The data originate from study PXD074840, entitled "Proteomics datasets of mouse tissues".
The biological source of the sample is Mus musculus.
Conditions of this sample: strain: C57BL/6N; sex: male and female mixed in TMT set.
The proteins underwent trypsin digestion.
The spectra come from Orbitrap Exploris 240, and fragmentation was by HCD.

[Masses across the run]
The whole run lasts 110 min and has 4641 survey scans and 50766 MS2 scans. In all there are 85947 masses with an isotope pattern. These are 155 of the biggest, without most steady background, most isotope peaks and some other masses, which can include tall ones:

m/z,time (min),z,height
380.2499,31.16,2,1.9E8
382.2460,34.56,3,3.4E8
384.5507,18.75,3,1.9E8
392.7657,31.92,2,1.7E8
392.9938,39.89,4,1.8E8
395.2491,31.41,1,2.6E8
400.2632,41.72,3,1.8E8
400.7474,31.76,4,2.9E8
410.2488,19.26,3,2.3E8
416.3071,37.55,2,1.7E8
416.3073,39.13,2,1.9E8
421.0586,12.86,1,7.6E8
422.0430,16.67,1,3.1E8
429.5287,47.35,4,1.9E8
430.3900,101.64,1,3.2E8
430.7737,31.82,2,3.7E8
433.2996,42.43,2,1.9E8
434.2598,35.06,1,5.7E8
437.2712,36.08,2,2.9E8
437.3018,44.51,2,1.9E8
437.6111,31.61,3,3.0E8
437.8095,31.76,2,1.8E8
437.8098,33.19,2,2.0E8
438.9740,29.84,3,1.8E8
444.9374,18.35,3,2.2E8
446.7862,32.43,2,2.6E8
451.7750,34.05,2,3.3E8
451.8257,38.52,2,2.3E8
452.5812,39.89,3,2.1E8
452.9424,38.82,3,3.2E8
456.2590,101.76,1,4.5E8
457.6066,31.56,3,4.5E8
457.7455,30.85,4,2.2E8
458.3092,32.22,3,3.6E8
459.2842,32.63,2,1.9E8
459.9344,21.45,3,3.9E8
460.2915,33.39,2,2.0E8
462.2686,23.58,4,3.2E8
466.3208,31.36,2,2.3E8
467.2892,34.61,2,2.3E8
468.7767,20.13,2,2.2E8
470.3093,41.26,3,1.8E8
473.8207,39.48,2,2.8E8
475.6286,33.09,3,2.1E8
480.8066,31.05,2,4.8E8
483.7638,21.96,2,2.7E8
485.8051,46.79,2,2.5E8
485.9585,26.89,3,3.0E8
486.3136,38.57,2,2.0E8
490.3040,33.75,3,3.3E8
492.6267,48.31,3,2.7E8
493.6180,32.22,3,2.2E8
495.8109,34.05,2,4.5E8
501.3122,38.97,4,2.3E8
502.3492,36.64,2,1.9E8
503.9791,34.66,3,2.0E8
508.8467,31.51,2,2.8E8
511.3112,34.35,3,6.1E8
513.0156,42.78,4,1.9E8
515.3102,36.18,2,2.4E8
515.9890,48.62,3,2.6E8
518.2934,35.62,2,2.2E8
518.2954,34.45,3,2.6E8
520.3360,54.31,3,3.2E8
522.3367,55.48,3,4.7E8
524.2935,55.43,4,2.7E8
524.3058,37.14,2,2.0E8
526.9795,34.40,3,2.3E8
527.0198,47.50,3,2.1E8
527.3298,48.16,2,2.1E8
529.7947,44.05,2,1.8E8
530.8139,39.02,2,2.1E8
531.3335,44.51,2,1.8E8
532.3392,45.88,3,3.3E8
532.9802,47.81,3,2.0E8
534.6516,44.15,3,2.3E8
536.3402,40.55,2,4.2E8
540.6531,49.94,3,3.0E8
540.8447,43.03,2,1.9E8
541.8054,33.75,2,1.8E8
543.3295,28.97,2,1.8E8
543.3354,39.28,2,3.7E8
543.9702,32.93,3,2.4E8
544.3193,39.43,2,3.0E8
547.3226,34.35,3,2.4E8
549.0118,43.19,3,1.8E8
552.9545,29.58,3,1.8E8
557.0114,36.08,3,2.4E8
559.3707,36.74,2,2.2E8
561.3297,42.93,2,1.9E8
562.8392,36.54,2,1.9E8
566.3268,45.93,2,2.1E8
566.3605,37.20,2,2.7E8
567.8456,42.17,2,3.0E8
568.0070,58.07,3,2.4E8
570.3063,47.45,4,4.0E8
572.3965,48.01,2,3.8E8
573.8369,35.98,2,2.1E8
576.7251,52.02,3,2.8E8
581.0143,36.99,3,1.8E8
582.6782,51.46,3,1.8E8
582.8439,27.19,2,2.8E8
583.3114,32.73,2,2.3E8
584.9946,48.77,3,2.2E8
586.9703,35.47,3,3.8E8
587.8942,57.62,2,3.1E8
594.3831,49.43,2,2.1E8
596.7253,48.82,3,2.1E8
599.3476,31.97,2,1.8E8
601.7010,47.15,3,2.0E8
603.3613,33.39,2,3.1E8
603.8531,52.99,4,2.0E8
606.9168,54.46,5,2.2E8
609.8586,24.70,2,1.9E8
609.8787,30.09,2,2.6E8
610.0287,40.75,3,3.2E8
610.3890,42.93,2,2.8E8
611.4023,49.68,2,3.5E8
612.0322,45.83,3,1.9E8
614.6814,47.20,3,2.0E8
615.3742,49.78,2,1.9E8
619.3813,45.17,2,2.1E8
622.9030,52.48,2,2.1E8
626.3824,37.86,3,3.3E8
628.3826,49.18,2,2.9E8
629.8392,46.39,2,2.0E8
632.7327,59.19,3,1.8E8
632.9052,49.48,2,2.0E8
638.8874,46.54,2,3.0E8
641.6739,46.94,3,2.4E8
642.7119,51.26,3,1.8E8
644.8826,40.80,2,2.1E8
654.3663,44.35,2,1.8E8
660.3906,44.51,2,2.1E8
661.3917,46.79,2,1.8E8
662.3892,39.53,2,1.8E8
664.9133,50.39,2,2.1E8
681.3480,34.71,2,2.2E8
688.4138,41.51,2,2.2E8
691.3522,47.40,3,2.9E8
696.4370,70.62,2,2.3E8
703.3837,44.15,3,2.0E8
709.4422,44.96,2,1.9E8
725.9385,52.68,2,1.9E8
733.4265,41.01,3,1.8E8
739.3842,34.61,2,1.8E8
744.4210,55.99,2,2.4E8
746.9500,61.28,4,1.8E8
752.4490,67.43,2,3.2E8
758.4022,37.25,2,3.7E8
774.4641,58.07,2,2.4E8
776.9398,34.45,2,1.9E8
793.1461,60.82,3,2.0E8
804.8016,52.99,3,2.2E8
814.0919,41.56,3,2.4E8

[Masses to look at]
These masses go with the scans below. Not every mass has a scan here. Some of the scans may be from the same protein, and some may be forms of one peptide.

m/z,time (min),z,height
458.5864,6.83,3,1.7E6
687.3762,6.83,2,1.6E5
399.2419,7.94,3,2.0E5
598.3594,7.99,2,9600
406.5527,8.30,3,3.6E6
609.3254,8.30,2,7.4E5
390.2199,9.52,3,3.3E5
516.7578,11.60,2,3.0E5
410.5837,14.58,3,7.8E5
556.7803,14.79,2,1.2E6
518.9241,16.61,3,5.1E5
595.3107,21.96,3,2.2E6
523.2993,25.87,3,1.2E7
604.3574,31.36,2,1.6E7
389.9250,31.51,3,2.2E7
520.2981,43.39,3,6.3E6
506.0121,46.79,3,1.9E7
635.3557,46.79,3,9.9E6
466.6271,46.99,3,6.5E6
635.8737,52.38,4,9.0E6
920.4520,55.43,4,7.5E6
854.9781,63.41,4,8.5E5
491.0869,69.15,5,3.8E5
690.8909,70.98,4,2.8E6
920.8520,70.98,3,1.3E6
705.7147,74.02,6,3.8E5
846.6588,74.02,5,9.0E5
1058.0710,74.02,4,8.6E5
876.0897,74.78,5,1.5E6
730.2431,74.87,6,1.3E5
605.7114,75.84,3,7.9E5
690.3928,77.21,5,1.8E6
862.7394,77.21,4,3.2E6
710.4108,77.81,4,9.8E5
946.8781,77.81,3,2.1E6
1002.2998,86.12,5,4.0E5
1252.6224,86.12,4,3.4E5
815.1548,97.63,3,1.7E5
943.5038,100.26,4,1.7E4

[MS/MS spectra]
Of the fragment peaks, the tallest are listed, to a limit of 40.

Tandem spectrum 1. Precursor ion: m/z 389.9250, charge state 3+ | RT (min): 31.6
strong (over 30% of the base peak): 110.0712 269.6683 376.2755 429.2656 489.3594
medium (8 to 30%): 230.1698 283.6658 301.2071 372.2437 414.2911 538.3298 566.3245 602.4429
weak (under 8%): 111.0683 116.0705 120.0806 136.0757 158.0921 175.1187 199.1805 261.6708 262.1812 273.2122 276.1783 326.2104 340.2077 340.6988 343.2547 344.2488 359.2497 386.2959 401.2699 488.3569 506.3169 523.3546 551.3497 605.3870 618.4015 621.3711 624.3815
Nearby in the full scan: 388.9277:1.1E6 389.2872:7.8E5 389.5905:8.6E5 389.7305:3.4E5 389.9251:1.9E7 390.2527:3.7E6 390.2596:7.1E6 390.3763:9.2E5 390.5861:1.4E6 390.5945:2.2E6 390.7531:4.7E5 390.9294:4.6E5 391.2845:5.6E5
Hits:
#1 (tmt)-AAGHLLK(tmt) (99%)
Source protein: Methyltransferase-like 26 (Mettl26, Q9DCS2)
Identified fragments: 376.28 y1+ +K(tmt) | 489.36 y2+ +L | 602.44 y3+ +L | 301.21 b1+ +(tmt)-A | 372.24 b2+ +A | 429.27 b3+ +G | 566.32 b4+ +H | 283.67 b4++ | 340.21 b5++ +L | 359.25 y1-NH3+ | 273.21 a1+ | 344.25 a2+ | 401.27 a3+ | 538.33 a4+ | 110.07 imm H | 230.17 tag ion

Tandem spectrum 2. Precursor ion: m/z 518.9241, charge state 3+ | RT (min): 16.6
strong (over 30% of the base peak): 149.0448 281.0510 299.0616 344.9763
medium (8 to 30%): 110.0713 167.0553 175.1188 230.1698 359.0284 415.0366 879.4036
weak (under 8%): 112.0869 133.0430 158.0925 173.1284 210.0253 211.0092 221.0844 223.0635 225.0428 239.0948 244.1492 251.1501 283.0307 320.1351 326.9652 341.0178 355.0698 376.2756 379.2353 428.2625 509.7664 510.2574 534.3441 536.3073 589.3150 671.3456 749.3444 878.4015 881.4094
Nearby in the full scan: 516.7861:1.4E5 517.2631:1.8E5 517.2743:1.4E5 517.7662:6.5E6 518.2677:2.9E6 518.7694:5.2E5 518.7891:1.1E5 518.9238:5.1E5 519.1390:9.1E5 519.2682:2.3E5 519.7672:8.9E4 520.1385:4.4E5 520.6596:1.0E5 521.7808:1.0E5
Hits:
#1 RGTIQDC(cam)STC(cam)K(tmt) (75%)
Source protein: Integrin alpha-1 (Itga1, Q3V3R4), if the peptide is right
Identified fragments: 376.28 y1+ +K(tmt) | 536.31 y2+ +C(cam) | 158.09 b3++ +RGT | 428.26 b4+ +I | 671.35 b6+ +QD | 112.09 imm R-NH3 | 133.04 imm C(cam) | 230.17 tag ion

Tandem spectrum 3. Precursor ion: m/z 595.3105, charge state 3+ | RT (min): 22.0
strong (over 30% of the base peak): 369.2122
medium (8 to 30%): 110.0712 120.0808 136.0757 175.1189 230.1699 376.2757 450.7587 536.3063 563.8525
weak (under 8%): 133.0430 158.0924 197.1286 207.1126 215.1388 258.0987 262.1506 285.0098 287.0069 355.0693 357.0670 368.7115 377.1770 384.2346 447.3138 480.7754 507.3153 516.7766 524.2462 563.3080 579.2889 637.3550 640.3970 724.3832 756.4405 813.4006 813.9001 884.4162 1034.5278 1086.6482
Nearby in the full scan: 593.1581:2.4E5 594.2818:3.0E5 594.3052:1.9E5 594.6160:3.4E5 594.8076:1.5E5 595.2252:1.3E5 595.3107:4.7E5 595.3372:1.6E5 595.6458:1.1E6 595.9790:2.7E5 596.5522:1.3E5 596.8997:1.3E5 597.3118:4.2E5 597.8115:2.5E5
Hits:
#1 (tmt)-RGTIQDC(cam)STC(cam)K(tmt) (99%)
Source protein: Integrin alpha-1 (Itga1, Q3V3R4)
Identified fragments: 376.28 y1+ +K(tmt) | 536.31 y2+ +C(cam) | 637.36 y3+ +T | 724.38 y4+ +S | 884.42 y5+ +C(cam) | 450.76 b6++ | 640.40 b4-NH3+ | 133.04 imm C(cam) | 230.17 tag ion

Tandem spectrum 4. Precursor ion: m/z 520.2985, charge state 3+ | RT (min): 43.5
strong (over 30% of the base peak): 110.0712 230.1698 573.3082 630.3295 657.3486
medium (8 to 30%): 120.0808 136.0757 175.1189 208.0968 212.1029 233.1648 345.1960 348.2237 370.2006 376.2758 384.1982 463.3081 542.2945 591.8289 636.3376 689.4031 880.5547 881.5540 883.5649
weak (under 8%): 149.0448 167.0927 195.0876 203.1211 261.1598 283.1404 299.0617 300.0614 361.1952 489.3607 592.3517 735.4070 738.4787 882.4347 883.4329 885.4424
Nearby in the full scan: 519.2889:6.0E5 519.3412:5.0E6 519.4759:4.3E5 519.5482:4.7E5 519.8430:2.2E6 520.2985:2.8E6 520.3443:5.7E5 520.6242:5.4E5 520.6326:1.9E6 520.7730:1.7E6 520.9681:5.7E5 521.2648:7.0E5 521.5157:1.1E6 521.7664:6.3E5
Hits: unknown

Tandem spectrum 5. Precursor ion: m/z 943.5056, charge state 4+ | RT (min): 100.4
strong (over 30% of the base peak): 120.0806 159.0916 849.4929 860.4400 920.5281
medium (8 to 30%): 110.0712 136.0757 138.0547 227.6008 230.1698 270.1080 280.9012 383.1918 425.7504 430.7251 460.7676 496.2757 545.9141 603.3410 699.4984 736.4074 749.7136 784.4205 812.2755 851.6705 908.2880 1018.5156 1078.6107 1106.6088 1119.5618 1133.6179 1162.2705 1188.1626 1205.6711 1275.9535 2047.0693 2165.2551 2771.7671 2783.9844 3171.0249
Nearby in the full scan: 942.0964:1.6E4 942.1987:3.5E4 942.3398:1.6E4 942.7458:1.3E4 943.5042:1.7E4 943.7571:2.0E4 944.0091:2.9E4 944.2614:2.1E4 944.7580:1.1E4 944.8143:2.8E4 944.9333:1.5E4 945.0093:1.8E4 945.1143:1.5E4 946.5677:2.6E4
Hits:
#1 (tmt)-TEYLIAWVSQFVTLYPGDLLLTGTPPGVGMFR (90%)
Source protein: Oxaloacetate tautomerase Fahd2a, mitochondrial (Fahd2a, Q3TC72)
Identified fragments: 860.44 y8+ | 430.73 y8++ | 1018.52 y10+ +GT | 1119.56 y11+ +T | 736.41 b4+ | 849.49 b5+ +I | 920.53 b6+ +A | 1106.61 b7+ +W | 1205.67 b8+ +V | 1078.61 a7+ | 270.11 int. PGD | 383.19 int. PGDL | 496.28 int. PGDLL | 120.08 imm F | 136.08 imm Y | 159.09 imm W | 230.17 tag ion

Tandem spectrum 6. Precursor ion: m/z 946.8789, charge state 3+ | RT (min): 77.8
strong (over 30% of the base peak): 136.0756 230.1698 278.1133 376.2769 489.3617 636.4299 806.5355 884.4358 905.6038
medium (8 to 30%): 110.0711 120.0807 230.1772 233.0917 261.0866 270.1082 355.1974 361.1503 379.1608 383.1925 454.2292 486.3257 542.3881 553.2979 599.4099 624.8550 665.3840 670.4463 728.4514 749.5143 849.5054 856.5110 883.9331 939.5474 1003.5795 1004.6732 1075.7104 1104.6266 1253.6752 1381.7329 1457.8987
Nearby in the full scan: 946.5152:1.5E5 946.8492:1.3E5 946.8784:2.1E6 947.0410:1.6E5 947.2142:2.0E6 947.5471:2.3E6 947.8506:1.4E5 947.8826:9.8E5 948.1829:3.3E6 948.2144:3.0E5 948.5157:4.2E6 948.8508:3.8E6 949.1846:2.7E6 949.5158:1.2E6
Hits:
#1 YNTFGEALK(tmt)QPDGIAVVGIFLK(tmt) (99%)
Source protein: Carbonic anhydrase 3 (Ca3, P16015)
Identified fragments: 376.28 y1+ +K(tmt) | 489.36 y2+ +L | 636.43 y3+ +F | 749.51 y4+ +I | 806.54 y5+ +G | 905.60 y6+ +V | 1004.67 y7+ +V | 1075.71 y8+ +A | 1457.90 y12+ | 278.11 b2+ +YN | 379.16 b3+ +T | 1253.68 b9+ | 1381.73 b10+ +Q | 261.09 b2-NH3+ | 361.15 b3-H2O+ | 270.11 int. PDG | 383.19 int. PDGI | 454.23 int. PDGIA | 486.33 int. K(tmt)Q | 542.39 int. ALK(tmt) | 553.30 int. PDGIAV | 599.41 int. LK(tmt)Q | 670.45 int. ALK(tmt)Q | 120.08 imm F | 136.08 imm Y | 230.17 tag ion

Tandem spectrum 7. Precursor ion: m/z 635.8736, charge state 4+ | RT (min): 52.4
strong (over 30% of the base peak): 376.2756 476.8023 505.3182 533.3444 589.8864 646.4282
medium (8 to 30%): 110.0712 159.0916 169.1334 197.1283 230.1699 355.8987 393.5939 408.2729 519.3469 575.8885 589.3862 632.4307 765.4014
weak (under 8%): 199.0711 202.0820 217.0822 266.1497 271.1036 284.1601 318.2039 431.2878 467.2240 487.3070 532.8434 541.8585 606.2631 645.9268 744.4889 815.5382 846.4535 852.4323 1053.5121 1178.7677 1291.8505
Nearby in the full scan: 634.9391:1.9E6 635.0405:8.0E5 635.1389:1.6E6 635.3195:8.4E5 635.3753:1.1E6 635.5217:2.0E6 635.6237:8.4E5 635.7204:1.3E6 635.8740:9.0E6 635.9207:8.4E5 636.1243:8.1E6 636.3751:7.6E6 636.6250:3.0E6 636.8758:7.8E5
Hits:
#1 (tmt)-LK(tmt)DHLLIPVSNSEMEK(tmt) (99%)
Source protein: N(G),N(G)-dimethylarginine dimethylaminohydrolase 1 (Ddah1, Q9CWS0)
Identified fragments: 376.28 y1+ +K(tmt) | 505.32 y2+ +E | 765.40 y4+ +EM | 852.43 y5+ +S | 1053.51 y7+ +SN | 815.54 b3+ +(tmt)-LK(tmt)D | 408.27 b3++ | 476.80 b4++ +H | 318.20 b4+++ | 533.34 b5++ +L | 355.90 b5+++ | 1178.77 b6+ +L | 589.89 b6++ | 393.59 b6+++ | 1291.85 b7+ +I | 646.43 b7++ | 431.29 b7+++ | 744.49 b9++ +PV | 487.31 y2-H2O+ | 169.13 int. PV-CO | 197.13 int. PV | 199.07 int. SE-H2O | 202.08 int. SN | 217.08 int. SE | 266.15 int. PVS-H2O | 284.16 int. PVS | 110.07 imm H | 230.17 tag ion

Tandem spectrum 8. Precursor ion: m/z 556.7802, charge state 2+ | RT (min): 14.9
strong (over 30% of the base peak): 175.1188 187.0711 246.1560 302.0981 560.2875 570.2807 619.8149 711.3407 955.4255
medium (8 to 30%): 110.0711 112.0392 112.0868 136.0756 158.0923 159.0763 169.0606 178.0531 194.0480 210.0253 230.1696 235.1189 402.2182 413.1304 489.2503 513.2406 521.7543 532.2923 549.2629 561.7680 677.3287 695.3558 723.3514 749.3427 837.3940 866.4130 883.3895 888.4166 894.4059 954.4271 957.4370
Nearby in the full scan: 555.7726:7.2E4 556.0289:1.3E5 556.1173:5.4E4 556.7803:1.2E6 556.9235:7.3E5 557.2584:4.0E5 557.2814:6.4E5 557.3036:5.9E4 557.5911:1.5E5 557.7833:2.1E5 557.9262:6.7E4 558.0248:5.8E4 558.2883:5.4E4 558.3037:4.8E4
Hits:
#1 (tmt)-GDSAYNTR (99%)
Source protein: Integrin alpha-1 (Itga1, Q3V3R4)
Identified fragments: 175.12 y1+ +R | 711.34 y6+ | 402.22 b2+ +(tmt)-GD | 489.25 b3+ +S | 560.29 b4+ +A | 723.35 b5+ +Y | 837.39 b6+ +N | 158.09 y1-NH3+ | 532.29 a4+ | 695.36 a5+ | 112.09 imm R-NH3 | 136.08 imm Y | 230.17 tag ion

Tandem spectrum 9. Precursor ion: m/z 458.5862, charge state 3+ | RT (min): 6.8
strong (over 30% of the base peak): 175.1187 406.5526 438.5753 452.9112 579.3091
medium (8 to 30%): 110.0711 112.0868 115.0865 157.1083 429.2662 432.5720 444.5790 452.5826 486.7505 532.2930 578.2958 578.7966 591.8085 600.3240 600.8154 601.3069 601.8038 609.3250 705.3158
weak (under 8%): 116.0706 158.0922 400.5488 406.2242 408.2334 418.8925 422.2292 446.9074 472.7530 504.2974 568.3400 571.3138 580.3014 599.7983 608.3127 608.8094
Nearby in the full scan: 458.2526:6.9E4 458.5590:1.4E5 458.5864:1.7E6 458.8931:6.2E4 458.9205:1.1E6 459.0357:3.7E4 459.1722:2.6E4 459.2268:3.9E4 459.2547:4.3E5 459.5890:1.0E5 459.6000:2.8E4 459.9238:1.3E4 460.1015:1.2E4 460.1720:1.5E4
Hits:
#1 (tmt)-AQREEEARR (99%)
Source protein: Hsc70-interacting protein (St13, Q99L47)
Identified fragments: 175.12 y1+ +R | 429.27 b2+ +(tmt)-AQ | 422.23 b5++ +REE | 486.75 b6++ +E | 600.32 b8++ +AR | 157.11 y1-H2O+ | 158.09 y1-NH3+ | 568.34 b3-NH3+ | 591.81 b8-NH3++ | 452.58 parent-H2O+++ | 452.91 parent-NH3+++ | 112.09 imm R-NH3

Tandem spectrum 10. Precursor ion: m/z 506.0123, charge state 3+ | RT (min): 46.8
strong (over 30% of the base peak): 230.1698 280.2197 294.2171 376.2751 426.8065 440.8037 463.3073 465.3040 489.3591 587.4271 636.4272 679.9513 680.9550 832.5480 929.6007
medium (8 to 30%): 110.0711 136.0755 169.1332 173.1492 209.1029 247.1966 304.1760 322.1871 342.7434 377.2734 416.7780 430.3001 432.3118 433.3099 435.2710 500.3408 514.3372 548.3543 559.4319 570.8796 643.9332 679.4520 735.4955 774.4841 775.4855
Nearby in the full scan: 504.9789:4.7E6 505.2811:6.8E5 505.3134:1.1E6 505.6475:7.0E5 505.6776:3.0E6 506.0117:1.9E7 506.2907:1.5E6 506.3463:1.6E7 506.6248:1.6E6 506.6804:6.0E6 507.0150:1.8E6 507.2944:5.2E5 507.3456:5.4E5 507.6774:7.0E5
Hits:
#1 (tmt)-K(tmt)PPVFLK(tmt) (99%)
Source protein: Oxaloacetate tautomerase Fahd2a, mitochondrial (Fahd2a, Q3TC72)
Identified fragments: 376.28 y1+ +K(tmt) | 489.36 y2+ +L | 636.43 y3+ +F | 735.50 y4+ +V | 832.55 y5+ +P | 416.78 y5++ | 929.60 y6+ +P | 465.30 y6++ | 587.43 b1+ +(tmt)-K(tmt) | 294.22 b1++ | 342.74 b2++ +P | 440.80 b4++ +PV | 514.34 b5++ +F | 570.88 b6++ +L | 559.43 a1+ | 500.34 parent-NH3+++ | 230.17 tag ion

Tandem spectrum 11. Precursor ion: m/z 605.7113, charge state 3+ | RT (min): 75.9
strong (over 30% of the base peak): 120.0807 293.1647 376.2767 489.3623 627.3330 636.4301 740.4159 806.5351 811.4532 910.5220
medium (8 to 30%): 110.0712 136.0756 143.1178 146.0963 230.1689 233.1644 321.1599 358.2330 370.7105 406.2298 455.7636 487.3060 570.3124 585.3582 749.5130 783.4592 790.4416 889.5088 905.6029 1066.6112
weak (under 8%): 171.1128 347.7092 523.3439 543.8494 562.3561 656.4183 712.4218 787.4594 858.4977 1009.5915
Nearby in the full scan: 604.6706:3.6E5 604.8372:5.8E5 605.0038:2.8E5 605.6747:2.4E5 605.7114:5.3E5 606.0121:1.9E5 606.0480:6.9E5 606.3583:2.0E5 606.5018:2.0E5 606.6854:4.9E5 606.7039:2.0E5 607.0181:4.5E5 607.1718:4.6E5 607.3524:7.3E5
Against scan 6, this peptide measures about 1023.50 Da lighter. The peaks in common include that scan's y1+, y2+, y3+, y4+, y5+ and y6+. Moved by the same mass: that scan's b10+ to 358.23 (b1+ here).
Hits:
#1 (tmt)-QPDGIAVVGIFLK(tmt) (99%)
Source protein: Carbonic anhydrase 3 (Ca3, P16015)
Identified fragments: 376.28 y1+ +K(tmt) | 489.36 y2+ +L | 636.43 y3+ +F | 749.51 y4+ +I | 806.54 y5+ +G | 905.60 y6+ +V | 358.23 b1+ +(tmt)-Q | 570.31 b3+ +PD | 627.33 b4+ +G | 740.42 b5+ +I | 811.45 b6+ +A | 910.52 b7+ +V | 1009.59 b8+ +V | 1066.61 b9+ +G | 712.42 a5+ | 783.46 a6+ | 143.12 int. GI-CO | 171.11 int. GI | 120.08 imm F | 230.17 tag ion

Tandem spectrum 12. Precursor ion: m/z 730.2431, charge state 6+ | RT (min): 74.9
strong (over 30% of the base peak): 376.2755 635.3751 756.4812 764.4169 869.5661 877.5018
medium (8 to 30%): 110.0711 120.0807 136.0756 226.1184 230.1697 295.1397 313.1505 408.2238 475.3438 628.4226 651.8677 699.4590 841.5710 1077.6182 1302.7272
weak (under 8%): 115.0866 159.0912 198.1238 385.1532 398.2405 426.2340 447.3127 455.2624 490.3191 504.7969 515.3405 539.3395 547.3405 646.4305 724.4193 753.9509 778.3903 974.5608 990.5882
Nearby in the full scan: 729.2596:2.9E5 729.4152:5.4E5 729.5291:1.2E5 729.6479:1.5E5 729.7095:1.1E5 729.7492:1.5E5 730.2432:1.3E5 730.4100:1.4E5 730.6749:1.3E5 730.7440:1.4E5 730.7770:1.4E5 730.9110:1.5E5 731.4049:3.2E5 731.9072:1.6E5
Hits:
#1 (tmt)-LK(tmt)DHLLIPVSNSEMEK(tmt)VDGLLTC(cam)C(cam)SVFINK(tmt) (60%)
Source protein: N(G),N(G)-dimethylarginine dimethylaminohydrolase 1 (Ddah1, Q9CWS0), if the peptide is right
Identified fragments: 376.28 y1+ +K(tmt) | 490.32 y2+ +N | 646.43 b7++ | 110.07 imm H | 120.08 imm F | 230.17 tag ion

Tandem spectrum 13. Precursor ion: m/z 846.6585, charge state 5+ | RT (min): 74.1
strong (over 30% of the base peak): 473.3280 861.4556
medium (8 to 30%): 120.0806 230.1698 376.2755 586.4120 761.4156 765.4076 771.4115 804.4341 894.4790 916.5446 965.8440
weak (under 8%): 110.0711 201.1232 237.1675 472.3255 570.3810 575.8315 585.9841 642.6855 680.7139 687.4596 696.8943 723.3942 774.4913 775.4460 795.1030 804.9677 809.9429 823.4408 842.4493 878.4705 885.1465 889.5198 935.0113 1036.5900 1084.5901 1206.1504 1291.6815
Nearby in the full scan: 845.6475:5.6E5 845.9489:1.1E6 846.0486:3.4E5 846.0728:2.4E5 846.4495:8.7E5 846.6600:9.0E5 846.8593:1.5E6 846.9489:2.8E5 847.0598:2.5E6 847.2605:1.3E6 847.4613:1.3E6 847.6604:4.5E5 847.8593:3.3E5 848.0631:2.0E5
Hits:
#1 (tmt)-LVQFQAPHLEEPHLGLESGVGGGVVDLNAFDSTLPK(tmt) (99%)
Source protein: Oxaloacetate tautomerase Fahd2a, mitochondrial (Fahd2a, Q3TC72)
Identified fragments: 376.28 y1+ +K(tmt) | 473.33 y2+ +P | 237.17 y2++ | 586.41 y3+ +L | 687.46 y4+ +T | 774.49 y5+ +S | 889.52 y6+ +D | 1036.59 y7+ +F | 570.38 b3+ +(tmt)-LVQ | 916.54 b6+ +FQA | 575.83 b8++ +PH | 696.89 b10++ +LE | 761.42 b11++ +E | 809.94 b12++ +P | 878.47 b13++ +H | 585.98 b13+++ | 935.01 b14++ +L | 642.69 b15+++ +G | 1084.59 b17++ +LE | 723.39 b17+++ | 771.41 b19+++ +SG | 1206.15 b20++ +V | 804.43 b20+++ | 823.44 b21+++ +G | 842.45 b22+++ +G | 1291.68 b23++ +G | 861.46 b23+++ | 894.48 b24+++ +V | 965.84 b26+++ +VD | 110.07 imm H | 120.08 imm F | 230.17 tag ion

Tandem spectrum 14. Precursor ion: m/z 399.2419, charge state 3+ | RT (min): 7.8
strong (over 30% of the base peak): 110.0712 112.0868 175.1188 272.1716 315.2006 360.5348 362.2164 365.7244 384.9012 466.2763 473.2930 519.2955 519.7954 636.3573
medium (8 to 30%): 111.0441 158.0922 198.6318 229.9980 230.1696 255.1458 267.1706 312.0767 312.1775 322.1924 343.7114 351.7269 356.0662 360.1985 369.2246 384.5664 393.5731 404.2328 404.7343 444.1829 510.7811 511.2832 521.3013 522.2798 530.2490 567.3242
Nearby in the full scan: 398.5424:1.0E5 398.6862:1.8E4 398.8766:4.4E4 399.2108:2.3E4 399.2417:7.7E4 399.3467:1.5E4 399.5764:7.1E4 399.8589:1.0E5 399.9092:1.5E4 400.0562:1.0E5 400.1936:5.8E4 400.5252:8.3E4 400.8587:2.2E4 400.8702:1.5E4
Hits:
#1 (tmt)-KDRTPPPR (85%)
#2 K(tmt)DRTPPPR (5%)
The doubt is over which residue is modified.
Source protein: Small ribosomal subunit protein eS26 (Rps26, P62855)
Identified fragments under the best match: 175.12 y1+ +R | 272.17 y2+ +P | 369.22 y3+ +P | 466.28 y4+ +P | 567.32 y5+ +T | 362.22 y6++ +R | 473.29 b2+ +(tmt)-KD | 315.20 b3++ +R | 365.72 b4++ +T | 158.09 y1-NH3+ | 255.15 y2-NH3+ | 112.09 imm R-NH3 | 230.17 tag ion

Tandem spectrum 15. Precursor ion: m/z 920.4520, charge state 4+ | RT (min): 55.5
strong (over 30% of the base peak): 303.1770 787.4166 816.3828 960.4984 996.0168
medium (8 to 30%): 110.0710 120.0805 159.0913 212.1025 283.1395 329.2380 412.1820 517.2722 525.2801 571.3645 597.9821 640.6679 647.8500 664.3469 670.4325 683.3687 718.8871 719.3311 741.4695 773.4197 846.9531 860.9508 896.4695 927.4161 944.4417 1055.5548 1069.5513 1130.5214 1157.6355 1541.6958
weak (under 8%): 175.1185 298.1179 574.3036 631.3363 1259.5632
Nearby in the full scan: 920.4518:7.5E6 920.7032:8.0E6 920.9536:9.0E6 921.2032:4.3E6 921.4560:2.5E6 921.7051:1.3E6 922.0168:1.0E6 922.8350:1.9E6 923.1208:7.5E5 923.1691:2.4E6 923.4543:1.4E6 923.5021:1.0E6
Hits:
#1 (tmt)-VLEVASGSGQHAAHFAQAFPNAEWQPSDVDQR (99%)
Source protein: Methyltransferase-like 26 (Mettl26, Q9DCS2)
Identified fragments: 175.12 y1+ +R | 303.18 y2+ +Q | 517.27 y4+ +VD | 719.33 y6+ +SD | 816.38 y7+ +P | 944.44 y8+ +Q | 1130.52 y9+ +W | 1259.56 y10+ +E | 1541.70 y13+ +PNA | 329.24 b1+ +(tmt)-V | 571.36 b3+ +LE | 670.43 b4+ +V | 741.47 b5+ +A | 1157.64 b10+ | 647.85 b11++ +H | 683.37 b12++ +A | 718.89 b13++ +A | 787.42 b14++ +H | 525.28 b14+++ | 860.95 b15++ +F | 574.30 b15+++ | 896.47 b16++ +A | 597.98 b16+++ | 960.50 b17++ +Q | 640.67 b17+++ | 996.02 b18++ +A | 664.35 b18+++ | 1069.55 b19++ +F | 927.42 y8-NH3+ | 212.10 int. PN | 283.14 int. PNA | 412.18 int. PNAE | 110.07 imm H | 120.08 imm F | 159.09 imm W

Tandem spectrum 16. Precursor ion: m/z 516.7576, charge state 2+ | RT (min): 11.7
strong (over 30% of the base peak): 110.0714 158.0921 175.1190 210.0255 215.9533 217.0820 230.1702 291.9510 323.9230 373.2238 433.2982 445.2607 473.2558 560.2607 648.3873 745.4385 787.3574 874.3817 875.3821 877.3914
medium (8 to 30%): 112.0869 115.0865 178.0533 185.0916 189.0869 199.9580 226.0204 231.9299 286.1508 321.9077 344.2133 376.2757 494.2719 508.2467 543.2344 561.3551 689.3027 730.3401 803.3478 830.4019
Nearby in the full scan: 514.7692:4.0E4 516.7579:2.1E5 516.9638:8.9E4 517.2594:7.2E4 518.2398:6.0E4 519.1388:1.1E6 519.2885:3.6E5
Hits:
#1 (tmt)-NEPC(cam)GAR (99%)
Source protein: Integrin alpha-1 (Itga1, Q3V3R4)
Identified fragments: 175.12 y1+ +R | 560.26 y5+ | 689.30 y6+ +E | 344.21 b1+ +(tmt)-N | 473.26 b2+ +E | 730.34 b4+ +PC(cam) | 787.36 b5+ +G | 158.09 y1-NH3+ | 286.15 y3-NH3+ | 543.23 y5-NH3+ | 445.26 a2+ | 508.25 parent-NH3++ | 112.09 imm R-NH3 | 230.17 tag ion

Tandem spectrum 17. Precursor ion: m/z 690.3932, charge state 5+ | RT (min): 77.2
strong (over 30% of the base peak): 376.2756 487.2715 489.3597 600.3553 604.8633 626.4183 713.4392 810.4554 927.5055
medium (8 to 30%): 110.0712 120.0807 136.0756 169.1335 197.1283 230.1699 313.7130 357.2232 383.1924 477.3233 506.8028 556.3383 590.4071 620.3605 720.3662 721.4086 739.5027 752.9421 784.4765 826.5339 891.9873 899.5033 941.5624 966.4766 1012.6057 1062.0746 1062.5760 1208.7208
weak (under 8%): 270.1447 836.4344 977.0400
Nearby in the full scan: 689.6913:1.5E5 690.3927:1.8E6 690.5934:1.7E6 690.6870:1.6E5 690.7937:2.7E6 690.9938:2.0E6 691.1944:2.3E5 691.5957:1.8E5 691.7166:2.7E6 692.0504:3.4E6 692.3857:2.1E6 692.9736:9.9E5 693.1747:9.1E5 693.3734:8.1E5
Hits:
#1 (tmt)-GAEILADTFK(tmt)DYAVSTVPVADSLHLK(tmt) (99%)
Source protein: N(G),N(G)-dimethylarginine dimethylaminohydrolase 1 (Ddah1, Q9CWS0)
Identified fragments: 376.28 y1+ +K(tmt) | 489.36 y2+ +L | 626.42 y3+ +H | 313.71 y3++ | 739.50 y4+ +L | 826.53 y5+ +S | 941.56 y6+ +D | 1012.61 y7+ +A | 506.80 y7++ | 556.34 y8++ +V | 1208.72 y9+ +P | 604.86 y9++ | 487.27 b3+ +(tmt)-GAE | 600.36 b4+ +I | 713.44 b5+ +L | 784.48 b6+ +A | 899.50 b7+ +D | 752.94 b10++ +TFK(tmt) | 810.46 b11++ +D | 891.99 b12++ +Y | 927.51 b13++ +A | 977.04 b14++ +V | 1062.07 b16-H2O++ | 1062.58 b16-NH3++ | 169.13 int. VP-CO | 197.13 int. VP | 383.19 int. PVAD | 620.36 int. FK(tmt)D | 721.41 int. DTFK(tmt) | 110.07 imm H | 120.08 imm F | 136.08 imm Y | 230.17 tag ion

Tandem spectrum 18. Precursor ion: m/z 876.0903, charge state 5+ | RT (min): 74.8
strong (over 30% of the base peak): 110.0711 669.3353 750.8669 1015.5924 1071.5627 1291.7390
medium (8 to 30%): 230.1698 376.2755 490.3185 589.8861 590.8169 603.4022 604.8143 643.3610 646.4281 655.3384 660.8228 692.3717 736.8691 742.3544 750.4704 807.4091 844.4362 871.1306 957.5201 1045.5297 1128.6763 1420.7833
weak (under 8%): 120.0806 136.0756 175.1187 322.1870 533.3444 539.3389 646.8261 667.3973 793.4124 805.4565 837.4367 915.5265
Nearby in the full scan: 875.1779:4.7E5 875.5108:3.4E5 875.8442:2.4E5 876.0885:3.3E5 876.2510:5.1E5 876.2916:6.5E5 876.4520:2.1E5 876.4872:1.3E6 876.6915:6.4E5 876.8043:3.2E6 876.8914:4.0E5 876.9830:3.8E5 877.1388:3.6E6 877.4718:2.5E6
Relative to scan 7, the neutral mass is about 1835.95 Da heavier. Recurring here: scan 7's b5++, b6++, b7++ and y1+.
Hits:
#1 (tmt)-LK(tmt)DHLLIPVSNSEMEK(tmt)VDGLLTC(cam)C(cam)SVFINK(tmt) (60%)
Source protein: N(G),N(G)-dimethylarginine dimethylaminohydrolase 1 (Ddah1, Q9CWS0), if the peptide is right
Identified fragments: 376.28 y1+ +K(tmt) | 490.32 y2+ +N | 603.40 y3+ +I | 750.47 y4+ +F | 533.34 b5++ | 589.89 b6++ +L | 646.43 b7++ +I | 110.07 imm H | 120.08 imm F | 230.17 tag ion
Likely interfering peptide: (tmt)-IANDNSLNHEYLPILGLAEFR, charge 3, m/z 876.81; its peaks: 175.12 y1+ | 322.19 y2+ | 643.36 b4+ | 692.37 y6+ | 805.46 y7+ | 844.44 b6+ | 957.52 b7+ | 1015.59 y9+ | 1071.56 b8+ | 1128.68 y10+ | 1291.74 y11+ | 1420.78 y12+

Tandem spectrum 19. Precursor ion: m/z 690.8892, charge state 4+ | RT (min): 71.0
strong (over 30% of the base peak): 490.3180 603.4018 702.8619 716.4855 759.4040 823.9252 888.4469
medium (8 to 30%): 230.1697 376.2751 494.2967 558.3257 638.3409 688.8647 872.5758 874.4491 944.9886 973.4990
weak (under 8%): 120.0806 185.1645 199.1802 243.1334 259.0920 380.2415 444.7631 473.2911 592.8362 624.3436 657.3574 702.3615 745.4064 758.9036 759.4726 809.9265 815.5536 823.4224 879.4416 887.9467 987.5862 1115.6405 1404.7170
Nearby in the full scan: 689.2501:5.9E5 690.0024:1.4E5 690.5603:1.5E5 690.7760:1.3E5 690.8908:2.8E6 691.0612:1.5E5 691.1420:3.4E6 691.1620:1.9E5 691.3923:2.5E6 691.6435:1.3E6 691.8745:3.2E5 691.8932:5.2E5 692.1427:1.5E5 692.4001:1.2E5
Hits:
#1 (tmt)-K(tmt)GDEVQC(cam)EIEELGVIINK(tmt) (99%)
Source protein: Oxaloacetate tautomerase Fahd2a, mitochondrial (Fahd2a, Q3TC72)
Identified fragments: 376.28 y1+ +K(tmt) | 490.32 y2+ +N | 603.40 y3+ +I | 716.49 y4+ +I | 815.55 y5+ +V | 872.58 y6+ +G | 759.47 b3+ +(tmt)-K(tmt)GD | 380.24 b3++ | 444.76 b4++ +E | 987.59 b5+ +V | 494.30 b5++ | 1115.64 b6+ +Q | 558.33 b6++ | 638.34 b7++ +C(cam) | 1404.72 b8+ +E | 702.86 b8++ | 759.40 b9++ +I | 823.93 b10++ +E | 888.45 b11++ +E | 944.99 b12++ +L | 973.50 b13++ +G | 473.29 y2-NH3+ | 879.44 b11-H2O++ | 243.13 int. EI | 259.09 int. EE | 230.17 tag ion

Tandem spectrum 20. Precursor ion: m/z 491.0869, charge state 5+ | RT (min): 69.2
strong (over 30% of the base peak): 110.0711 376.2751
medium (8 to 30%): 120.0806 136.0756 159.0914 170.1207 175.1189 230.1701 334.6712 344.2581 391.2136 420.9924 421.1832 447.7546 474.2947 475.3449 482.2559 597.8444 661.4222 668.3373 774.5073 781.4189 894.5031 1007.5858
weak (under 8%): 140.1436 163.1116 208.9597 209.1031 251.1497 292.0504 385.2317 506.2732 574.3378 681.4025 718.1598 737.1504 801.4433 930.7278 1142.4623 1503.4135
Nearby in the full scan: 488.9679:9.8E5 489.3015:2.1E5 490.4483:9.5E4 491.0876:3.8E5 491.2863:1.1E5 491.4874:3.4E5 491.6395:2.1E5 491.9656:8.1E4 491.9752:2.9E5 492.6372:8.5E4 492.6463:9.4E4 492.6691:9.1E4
Hits:
#1 (tmt)-HDWLILHIPDAHLWVK(tmt) (99%)
Source protein: Small ribosomal subunit protein mS29 (Dap3, Q9ER88)
Identified fragments: 376.28 y1+ +K(tmt) | 475.34 y2+ +V | 661.42 y3+ +W | 774.51 y4+ +L | 597.84 y8++ | 482.26 b2+ +(tmt)-HD | 668.34 b3+ +W | 334.67 b3++ | 781.42 b4+ +L | 391.21 b4++ | 894.50 b5+ +I | 447.75 b5++ | 1007.59 b6+ +L | 209.10 int. AH | 251.15 int. LH | 421.18 int. PDAH | 110.07 imm H | 159.09 imm W | 230.17 tag ion

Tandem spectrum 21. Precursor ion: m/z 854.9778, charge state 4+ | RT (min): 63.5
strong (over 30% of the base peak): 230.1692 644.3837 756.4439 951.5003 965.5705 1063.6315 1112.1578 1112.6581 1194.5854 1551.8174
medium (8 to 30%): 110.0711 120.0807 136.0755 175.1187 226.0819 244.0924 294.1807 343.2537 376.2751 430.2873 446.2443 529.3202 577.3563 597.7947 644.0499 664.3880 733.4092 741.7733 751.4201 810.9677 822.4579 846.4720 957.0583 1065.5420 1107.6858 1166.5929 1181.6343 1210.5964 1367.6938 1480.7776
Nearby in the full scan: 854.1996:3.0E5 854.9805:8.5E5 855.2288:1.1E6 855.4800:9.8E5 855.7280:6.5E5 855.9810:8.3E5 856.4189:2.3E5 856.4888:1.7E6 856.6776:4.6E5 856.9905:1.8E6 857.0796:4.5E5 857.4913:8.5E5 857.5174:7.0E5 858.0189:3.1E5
Hits:
#1 (tmt)-SLFSSAENEPPVPLVGNWRPPQPVK(tmt)GR (98%)
Source protein: Carbonic anhydrase 3 (Ca3, P16015)
Identified fragments: 175.12 y1+ +R | 1107.69 y8+ | 810.97 y12++ | 965.57 y15++ +PLV | 644.05 y15+++ | 1063.63 y17++ +PV | 1112.16 y18++ +P | 741.77 y18+++ | 430.29 b2+ +(tmt)-SL | 577.36 b3+ +F | 664.39 b4+ +S | 751.42 b5+ +S | 822.46 b6+ +A | 951.50 b7+ +E | 1065.54 b8+ +N | 1194.59 b9+ +E | 957.06 y15-NH3++ | 733.41 b5-H2O+ | 1166.59 a9+ | 226.08 int. EN-H2O | 244.09 int. EN | 294.18 int. PPV | 120.08 imm F | 230.17 tag ion | 644.38 y15+++ iso1 | 1112.66 y18++ iso1

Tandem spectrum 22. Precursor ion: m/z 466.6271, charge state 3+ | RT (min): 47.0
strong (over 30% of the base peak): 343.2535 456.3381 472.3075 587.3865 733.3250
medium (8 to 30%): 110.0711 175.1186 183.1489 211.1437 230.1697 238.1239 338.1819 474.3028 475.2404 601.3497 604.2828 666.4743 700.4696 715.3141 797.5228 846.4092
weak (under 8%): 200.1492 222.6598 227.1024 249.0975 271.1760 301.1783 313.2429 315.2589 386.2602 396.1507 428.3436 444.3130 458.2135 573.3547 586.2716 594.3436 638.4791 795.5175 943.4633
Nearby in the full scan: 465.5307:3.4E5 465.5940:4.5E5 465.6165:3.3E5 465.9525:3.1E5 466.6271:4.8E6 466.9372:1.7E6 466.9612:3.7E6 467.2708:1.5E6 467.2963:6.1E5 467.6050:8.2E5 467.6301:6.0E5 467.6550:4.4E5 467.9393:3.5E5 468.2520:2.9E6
Hits:
#1 NK(tmt)EPILSVLR (99%)
Source protein: Methyltransferase-like 26 (Mettl26, Q9DCS2)
Identified fragments: 175.12 y1+ +R | 474.30 y4+ +SVL | 587.39 y5+ +L | 700.47 y6+ +I | 797.52 y7+ +P | 472.31 b2+ +NK(tmt) | 601.35 b3+ +E | 301.18 b3++ | 271.18 y2-NH3+ | 444.31 a2+ | 573.35 a3+ | 230.17 tag ion

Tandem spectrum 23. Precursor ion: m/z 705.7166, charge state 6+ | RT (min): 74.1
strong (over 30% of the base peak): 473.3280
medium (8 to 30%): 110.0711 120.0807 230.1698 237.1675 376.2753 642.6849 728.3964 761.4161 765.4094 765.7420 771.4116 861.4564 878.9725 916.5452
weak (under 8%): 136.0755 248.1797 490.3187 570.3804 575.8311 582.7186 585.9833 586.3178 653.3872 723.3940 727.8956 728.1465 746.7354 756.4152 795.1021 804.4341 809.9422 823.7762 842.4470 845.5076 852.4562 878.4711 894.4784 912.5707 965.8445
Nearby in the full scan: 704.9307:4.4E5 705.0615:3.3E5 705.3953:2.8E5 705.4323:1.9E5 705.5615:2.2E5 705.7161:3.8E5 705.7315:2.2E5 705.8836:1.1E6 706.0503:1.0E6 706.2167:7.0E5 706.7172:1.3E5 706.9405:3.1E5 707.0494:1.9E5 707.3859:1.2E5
Same neutral mass as scan 13, at another charge and at about the same time. The peaks in common include that scan's b20+++, b22+++, b23+++, b24+++, b26+++, y1+, y2+ and y2++.
Hits:
#1 (tmt)-LVQFQAPHLEEPHLGLESGVGGGVVDLNAFDSTLPK(tmt) (90%)
Source protein: Oxaloacetate tautomerase Fahd2a, mitochondrial (Fahd2a, Q3TC72)
Identified fragments: 376.28 y1+ +K(tmt) | 473.33 y2+ +P | 237.17 y2++ | 570.38 b3+ +(tmt)-LVQ | 845.51 b5+ +FQ | 916.55 b6+ +A | 575.83 b8++ +PH | 761.42 b11++ +LEE | 809.94 b12++ +P | 878.47 b13++ +H | 585.98 b13+++ | 642.68 b15+++ +LG | 723.39 b17+++ +LE | 771.41 b19+++ +SG | 804.43 b20+++ +V | 842.45 b22+++ +GG | 861.46 b23+++ +G | 894.48 b24+++ +V | 965.84 b26+++ +VD | 110.07 imm H | 120.08 imm F | 230.17 tag ion | 586.32 b13+++ iso1 | 878.97 b13++ iso1

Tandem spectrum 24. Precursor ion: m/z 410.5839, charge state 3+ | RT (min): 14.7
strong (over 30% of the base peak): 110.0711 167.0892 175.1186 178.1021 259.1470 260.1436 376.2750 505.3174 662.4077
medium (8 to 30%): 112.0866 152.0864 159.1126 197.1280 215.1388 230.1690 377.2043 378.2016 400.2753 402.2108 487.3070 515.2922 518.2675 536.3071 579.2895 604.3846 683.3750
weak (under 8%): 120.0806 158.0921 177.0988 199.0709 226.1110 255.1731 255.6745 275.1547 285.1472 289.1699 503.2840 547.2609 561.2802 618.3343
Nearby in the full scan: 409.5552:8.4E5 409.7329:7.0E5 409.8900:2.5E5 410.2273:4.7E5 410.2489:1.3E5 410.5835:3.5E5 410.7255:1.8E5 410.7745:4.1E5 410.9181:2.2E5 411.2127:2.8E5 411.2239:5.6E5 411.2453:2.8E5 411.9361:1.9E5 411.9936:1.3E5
Hits:
#1 (tmt)-LSGRRGAQR (40%)
#2 (tmt)-LQRSRGAGR (10%)
More than one peptide fits the precursor and some of the fragments.
Source protein: Programmed cell death protein 7 (Pdcd7, Q9WTY1), if the peptide is right
Identified fragments under the best match: 175.12 y1+ +R | 487.31 b3+ +(tmt)-LSG | 158.09 y1-NH3+ | 112.09 imm R-NH3 | 230.17 tag ion

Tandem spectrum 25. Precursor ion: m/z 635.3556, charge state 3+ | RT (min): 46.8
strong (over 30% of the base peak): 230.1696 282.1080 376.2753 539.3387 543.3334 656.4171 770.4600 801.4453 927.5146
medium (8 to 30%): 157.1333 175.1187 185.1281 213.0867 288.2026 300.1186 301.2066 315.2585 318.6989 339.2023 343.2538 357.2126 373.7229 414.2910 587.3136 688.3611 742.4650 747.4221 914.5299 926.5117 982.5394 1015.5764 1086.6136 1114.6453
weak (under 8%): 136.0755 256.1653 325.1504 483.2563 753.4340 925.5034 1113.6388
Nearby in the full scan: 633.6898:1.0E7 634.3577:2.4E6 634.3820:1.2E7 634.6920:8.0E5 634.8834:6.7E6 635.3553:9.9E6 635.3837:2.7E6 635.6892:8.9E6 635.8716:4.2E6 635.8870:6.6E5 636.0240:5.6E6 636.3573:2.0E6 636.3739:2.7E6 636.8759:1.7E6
Hits:
#1 (tmt)-AIEINPDSAQPYK(tmt) (99%)
Source protein: Hsc70-interacting protein (St13, Q99L47)
Identified fragments: 376.28 y1+ +K(tmt) | 539.34 y2+ +Y | 318.70 y3++ +P | 301.21 b1+ +(tmt)-A | 414.29 b2+ +I | 543.33 b3+ +E | 656.42 b4+ +I | 770.46 b5+ +N | 982.54 b7+ +PD | 747.42 y4-NH3+ | 753.43 b5-NH3+ | 742.47 a5+ | 213.09 int. PD | 282.11 int. PDS-H2O | 300.12 int. PDS | 136.08 imm Y | 230.17 tag ion

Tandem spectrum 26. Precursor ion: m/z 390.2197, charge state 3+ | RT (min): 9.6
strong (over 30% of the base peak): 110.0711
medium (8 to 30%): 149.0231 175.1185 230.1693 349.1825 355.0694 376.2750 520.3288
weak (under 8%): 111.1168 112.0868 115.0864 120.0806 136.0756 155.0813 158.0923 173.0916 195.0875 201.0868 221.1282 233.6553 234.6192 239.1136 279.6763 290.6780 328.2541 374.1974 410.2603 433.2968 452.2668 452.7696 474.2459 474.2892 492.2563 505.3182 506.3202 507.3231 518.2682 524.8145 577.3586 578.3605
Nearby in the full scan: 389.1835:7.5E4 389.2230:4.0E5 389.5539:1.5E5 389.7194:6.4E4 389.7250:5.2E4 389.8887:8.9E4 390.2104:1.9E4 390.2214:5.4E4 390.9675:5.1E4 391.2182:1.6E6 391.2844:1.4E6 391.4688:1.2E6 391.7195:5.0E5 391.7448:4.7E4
Hits:
#1 (tmt)-VHGGAGSAQR (80%)
Source protein: PDZ and LIM domain protein 3 (Pdlim3, O70209), if the peptide is right
Identified fragments: 175.12 y1+ +R | 518.27 y5+ | 233.66 b2++ +(tmt)-VH | 290.68 b4++ +GG | 158.09 y1-NH3+ | 505.32 b3-H2O+ | 110.07 imm H | 112.09 imm R-NH3 | 230.17 tag ion

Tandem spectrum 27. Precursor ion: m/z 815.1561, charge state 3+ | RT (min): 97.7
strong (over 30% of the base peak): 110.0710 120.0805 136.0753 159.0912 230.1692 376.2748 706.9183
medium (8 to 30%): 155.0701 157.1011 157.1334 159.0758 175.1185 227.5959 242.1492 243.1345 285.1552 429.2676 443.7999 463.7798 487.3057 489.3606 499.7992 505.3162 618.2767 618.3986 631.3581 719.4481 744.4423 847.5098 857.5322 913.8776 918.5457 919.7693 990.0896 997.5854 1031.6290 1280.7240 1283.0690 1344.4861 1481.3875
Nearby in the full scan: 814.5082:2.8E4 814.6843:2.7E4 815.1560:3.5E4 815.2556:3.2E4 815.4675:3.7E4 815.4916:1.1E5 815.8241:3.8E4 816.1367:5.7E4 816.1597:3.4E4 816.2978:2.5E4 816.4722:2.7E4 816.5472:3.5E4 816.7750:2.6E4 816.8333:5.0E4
Hits:
#1 (tmt)-AVSSGILSALGNLLAQTIEK(tmt) (99%)
Source protein: Peroxisomal membrane protein 2 (Pxmp2, P42925)
Identified fragments: 376.27 y1+ +K(tmt) | 505.32 y2+ +E | 618.40 y3+ +I | 719.45 y4+ +T | 847.51 y5+ +Q | 918.55 y6+ +A | 1031.63 y7+ +L | 487.31 b3+ +(tmt)-AVS | 631.36 b5+ +SG | 744.44 b6+ +I | 857.53 b7+ +L | 997.59 b9-H2O+ | 242.15 int. ALG | 285.16 int. LGN | 230.17 tag ion

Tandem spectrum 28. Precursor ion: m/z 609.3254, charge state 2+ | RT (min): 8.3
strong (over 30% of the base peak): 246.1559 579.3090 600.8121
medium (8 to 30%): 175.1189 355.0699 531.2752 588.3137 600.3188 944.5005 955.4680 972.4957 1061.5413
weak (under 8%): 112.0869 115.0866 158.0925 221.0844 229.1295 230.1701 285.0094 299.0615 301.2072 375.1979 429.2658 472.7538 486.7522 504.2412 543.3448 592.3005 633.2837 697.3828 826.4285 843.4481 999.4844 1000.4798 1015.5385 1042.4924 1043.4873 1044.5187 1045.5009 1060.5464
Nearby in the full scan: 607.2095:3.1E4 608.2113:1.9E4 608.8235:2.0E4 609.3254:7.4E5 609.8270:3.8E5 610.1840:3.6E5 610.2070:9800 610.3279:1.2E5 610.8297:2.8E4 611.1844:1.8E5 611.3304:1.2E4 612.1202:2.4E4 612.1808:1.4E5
Against scan 9, the neutral mass is about 156.10 Da lighter. Shared peaks include scan 9's b2+, b6++ and y1+.
Hits:
#1 (tmt)-AQREEEAR (99%)
Source protein: Hsc70-interacting protein (St13, Q99L47)
Identified fragments: 175.12 y1+ +R | 246.16 y2+ +A | 375.20 y3+ +E | 504.24 y4+ +E | 633.28 y5+ +E | 301.21 b1+ +(tmt)-A | 429.27 b2+ +Q | 843.45 b5+ +REE | 972.50 b6+ +E | 486.75 b6++ | 158.09 y1-NH3+ | 229.13 y2-NH3+ | 697.38 b4-NH3+ | 826.43 b5-NH3+ | 955.47 b6-NH3+ | 944.50 a6+ | 600.32 parent-H2O++ | 600.81 parent-NH3++ | 112.09 imm R-NH3 | 230.17 tag ion

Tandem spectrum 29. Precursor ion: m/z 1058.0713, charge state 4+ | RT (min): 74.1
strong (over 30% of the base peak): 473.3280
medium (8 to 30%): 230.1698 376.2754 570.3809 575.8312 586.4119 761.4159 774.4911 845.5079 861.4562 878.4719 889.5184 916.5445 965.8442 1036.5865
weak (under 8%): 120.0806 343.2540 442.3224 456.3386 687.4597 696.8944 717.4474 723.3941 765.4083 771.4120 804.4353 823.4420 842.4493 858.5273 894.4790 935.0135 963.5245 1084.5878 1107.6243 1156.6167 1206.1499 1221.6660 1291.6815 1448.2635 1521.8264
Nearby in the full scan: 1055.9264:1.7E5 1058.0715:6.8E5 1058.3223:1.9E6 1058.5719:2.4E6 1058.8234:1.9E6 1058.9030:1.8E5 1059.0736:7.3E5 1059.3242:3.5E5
The same neutral mass as scan 13, at another charge and at about the same time. Shared peaks include scan 13's b26+++, y1+, y2+, y3+, y4+, y5+, y6+ and y7+.
Hits:
#1 (tmt)-LVQFQAPHLEEPHLGLESGVGGGVVDLNAFDSTLPK(tmt) (99%)
Source protein: Oxaloacetate tautomerase Fahd2a, mitochondrial (Fahd2a, Q3TC72)
Identified fragments: 376.28 y1+ +K(tmt) | 473.33 y2+ +P | 586.41 y3+ +L | 687.46 y4+ +T | 774.49 y5+ +S | 889.52 y6+ +D | 1036.59 y7+ +F | 1107.62 y8+ +A | 1221.67 y9+ +N | 343.25 b1+ +(tmt)-L | 442.32 b2+ +V | 570.38 b3+ +Q | 717.45 b4+ +F | 845.51 b5+ +Q | 916.54 b6+ +A | 575.83 b8++ +PH | 696.89 b10++ +LE | 1521.83 b11+ +E | 761.42 b11++ | 878.47 b13++ +PH | 935.01 b14++ +L | 963.52 b15++ +G | 1084.59 b17++ +LE | 723.39 b17+++ | 1156.62 b19++ +SG | 771.41 b19+++ | 1206.15 b20++ +V | 804.44 b20+++ | 823.44 b21+++ +G | 842.45 b22+++ +G | 1291.68 b23++ +G | 861.46 b23+++ | 894.48 b24+++ +V | 1448.26 b26++ +VD | 965.84 b26+++ | 120.08 imm F | 230.17 tag ion

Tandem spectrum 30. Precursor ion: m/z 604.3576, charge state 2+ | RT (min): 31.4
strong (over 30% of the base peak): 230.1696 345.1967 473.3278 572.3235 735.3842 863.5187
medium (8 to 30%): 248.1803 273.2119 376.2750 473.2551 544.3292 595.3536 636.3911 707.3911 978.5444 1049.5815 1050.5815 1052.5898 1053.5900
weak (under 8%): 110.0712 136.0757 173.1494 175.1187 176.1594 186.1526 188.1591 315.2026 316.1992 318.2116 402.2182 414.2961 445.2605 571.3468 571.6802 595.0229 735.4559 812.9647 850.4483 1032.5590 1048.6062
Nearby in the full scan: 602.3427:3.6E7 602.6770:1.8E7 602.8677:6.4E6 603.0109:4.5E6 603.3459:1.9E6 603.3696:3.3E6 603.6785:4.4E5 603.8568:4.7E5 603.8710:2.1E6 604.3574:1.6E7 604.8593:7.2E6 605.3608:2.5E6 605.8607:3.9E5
Hits: unidentified

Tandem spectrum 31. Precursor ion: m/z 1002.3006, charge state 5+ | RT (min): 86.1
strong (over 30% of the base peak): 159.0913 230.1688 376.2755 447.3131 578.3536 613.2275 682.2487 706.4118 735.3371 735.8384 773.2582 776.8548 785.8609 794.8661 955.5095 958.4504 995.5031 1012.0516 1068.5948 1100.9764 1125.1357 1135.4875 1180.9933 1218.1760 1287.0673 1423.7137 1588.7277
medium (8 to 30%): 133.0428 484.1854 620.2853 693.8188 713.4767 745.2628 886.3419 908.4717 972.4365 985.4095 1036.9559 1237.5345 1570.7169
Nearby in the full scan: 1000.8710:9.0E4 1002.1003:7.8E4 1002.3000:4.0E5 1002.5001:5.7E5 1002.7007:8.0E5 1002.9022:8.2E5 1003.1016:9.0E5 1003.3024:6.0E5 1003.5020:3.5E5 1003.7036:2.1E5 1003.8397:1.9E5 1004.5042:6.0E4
Hits:
#1 (tmt)-DYWTYHGSFTTPPC(cam)EEC(cam)IVWLLLK(tmt)EPMTVSSDQMAK(tmt) (99%)
Source protein: Carbonic anhydrase 3 (Ca3, P16015)
Identified fragments: 376.28 y1+ +K(tmt) | 447.31 y2+ +A | 578.35 y3+ +M | 706.41 y4+ +Q | 908.47 y6+ +SD | 995.50 y7+ +S | 1423.71 y11+ | 955.51 y13++ +K(tmt)E | 1012.05 y14++ +L | 1068.59 y15++ +L | 1125.14 y16++ +L | 1218.18 y17++ +W | 958.45 b5+ | 620.29 b8++ +HGS | 693.82 b9++ +F | 1588.73 b11+ +TT | 794.87 b11++ | 1100.98 b16++ | 1180.99 b17++ +C(cam) | 1237.53 b18++ +I | 1287.07 b19++ +V | 735.34 b10-H2O++ | 1570.72 b11-H2O+ | 785.86 b11-H2O++ | 484.19 int. PPC(cam)E | 613.23 int. PPC(cam)EE | 713.48 int. LLK(tmt)E | 773.26 int. PPC(cam)EEC(cam) | 133.04 imm C(cam) | 159.09 imm W | 230.17 tag ion | 735.84 b10-H2O++ iso1

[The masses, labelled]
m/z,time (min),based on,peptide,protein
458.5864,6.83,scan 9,(tmt)-AQREEEARR,St13
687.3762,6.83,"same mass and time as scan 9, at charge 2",(tmt)-AQREEEARR,St13
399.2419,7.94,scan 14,(tmt)-KDRTPPPR (site uncertain),Rps26
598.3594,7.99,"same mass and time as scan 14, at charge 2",(tmt)-KDRTPPPR (site uncertain),Rps26
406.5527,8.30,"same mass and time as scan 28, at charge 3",(tmt)-AQREEEAR,St13
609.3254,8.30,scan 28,(tmt)-AQREEEAR,St13
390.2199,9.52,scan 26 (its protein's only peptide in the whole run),(tmt)-VHGGAGSAQR (uncertain),"Pdlim3, if the peptide is right (rests on one peptide)"
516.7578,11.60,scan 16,(tmt)-NEPC(cam)GAR,Itga1
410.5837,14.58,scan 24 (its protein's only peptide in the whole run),(tmt)-LSGRRGAQR (only a guess),"Pdcd7, if the peptide is right (rests on one peptide)"
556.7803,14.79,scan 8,(tmt)-GDSAYNTR,Itga1
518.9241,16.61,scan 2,RGTIQDC(cam)STC(cam)K(tmt) (uncertain),"Itga1, if the peptide is right"
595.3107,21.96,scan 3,(tmt)-RGTIQDC(cam)STC(cam)K(tmt),Itga1
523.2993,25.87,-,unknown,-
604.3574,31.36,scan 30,unknown,-
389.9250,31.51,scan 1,(tmt)-AAGHLLK(tmt),Mettl26
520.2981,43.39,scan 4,unknown,-
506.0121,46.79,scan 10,(tmt)-K(tmt)PPVFLK(tmt),Fahd2a
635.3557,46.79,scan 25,(tmt)-AIEINPDSAQPYK(tmt),St13
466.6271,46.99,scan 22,NK(tmt)EPILSVLR,Mettl26
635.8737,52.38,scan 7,(tmt)-LK(tmt)DHLLIPVSNSEMEK(tmt),Ddah1
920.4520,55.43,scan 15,(tmt)-VLEVASGSGQHAAHFAQAFPNAEWQPSDVDQR,Mettl26
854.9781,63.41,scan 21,(tmt)-SLFSSAENEPPVPLVGNWRPPQPVK(tmt)GR,Ca3
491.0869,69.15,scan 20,(tmt)-HDWLILHIPDAHLWVK(tmt),Dap3
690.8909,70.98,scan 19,(tmt)-K(tmt)GDEVQC(cam)EIEELGVIINK(tmt),Fahd2a
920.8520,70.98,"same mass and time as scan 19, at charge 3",(tmt)-K(tmt)GDEVQC(cam)EIEELGVIINK(tmt),Fahd2a
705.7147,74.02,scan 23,(tmt)-LVQFQAPHLEEPHLGLESGVGGGVVDLNAFDSTLPK(tmt),Fahd2a
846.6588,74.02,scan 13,(tmt)-LVQFQAPHLEEPHLGLESGVGGGVVDLNAFDSTLPK(tmt),Fahd2a
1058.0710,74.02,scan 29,(tmt)-LVQFQAPHLEEPHLGLESGVGGGVVDLNAFDSTLPK(tmt),Fahd2a
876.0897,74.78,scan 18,(tmt)-LK(tmt)DHLLIPVSNSEMEK(tmt)VDGLLTC(cam)C(cam)SVFINK(tmt) (uncertain),"Ddah1, if the peptide is right"
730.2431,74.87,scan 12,(tmt)-LK(tmt)DHLLIPVSNSEMEK(tmt)VDGLLTC(cam)C(cam)SVFINK(tmt) (uncertain),"Ddah1, if the peptide is right"
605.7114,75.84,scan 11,(tmt)-QPDGIAVVGIFLK(tmt),Ca3
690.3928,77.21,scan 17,(tmt)-GAEILADTFK(tmt)DYAVSTVPVADSLHLK(tmt),Ddah1
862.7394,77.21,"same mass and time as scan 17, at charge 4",(tmt)-GAEILADTFK(tmt)DYAVSTVPVADSLHLK(tmt),Ddah1
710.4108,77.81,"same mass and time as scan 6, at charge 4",YNTFGEALK(tmt)QPDGIAVVGIFLK(tmt),Ca3
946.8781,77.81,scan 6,YNTFGEALK(tmt)QPDGIAVVGIFLK(tmt),Ca3
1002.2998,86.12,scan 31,(tmt)-DYWTYHGSFTTPPC(cam)EEC(cam)IVWLLLK(tmt)EPMTVSSDQMAK(tmt),Ca3
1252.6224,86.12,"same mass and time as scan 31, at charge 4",(tmt)-DYWTYHGSFTTPPC(cam)EEC(cam)IVWLLLK(tmt)EPMTVSSDQMAK(tmt),Ca3
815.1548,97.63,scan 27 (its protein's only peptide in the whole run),(tmt)-AVSSGILSALGNLLAQTIEK(tmt),Pxmp2 (rests on one peptide)
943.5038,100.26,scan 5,(tmt)-TEYLIAWVSQFVTLYPGDLLLTGTPPGVGMFR,Fahd2a

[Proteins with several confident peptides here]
- Scans 1, 15 and 22: 3 peptides of Methyltransferase-like 26 (Mettl26, Q9DCS2). These scans cover residues 10-19, 31-62 and 125-131 of its 204 residues.
- Scans 3, 8 and 16: 3 peptides of Integrin alpha-1 (Itga1, Q3V3R4). These scans cover residues 563-569, 848-855 and 1056-1066 of its 1179 residues. Scan 2 may belong here too.
- Scans 5, 10, 13, 19, 23 and 29: 4 peptides of Oxaloacetate tautomerase Fahd2a, mitochondrial (Fahd2a, Q3TC72). These scans cover residues 29-64 and 255-311 of its 313 residues.
- Scans 6, 11, 21 and 31: 4 peptides of Carbonic anhydrase 3 (Ca3, P16015). These scans cover residues 127-148, 189-224 and 227-253 of its 260 residues.
- Scans 7 and 17: 2 peptides of N(G),N(G)-dimethylarginine dimethylaminohydrolase 1 (Ddah1, Q9CWS0). These scans cover residues 150-175 and 252-267 of its 285 residues. Scans 12 and 18 may belong here too.
- Scans 9, 25 and 28: 3 peptides of Hsc70-interacting protein (St13, Q99L47). These scans cover residues 173-185 and 263-271 of its 371 residues.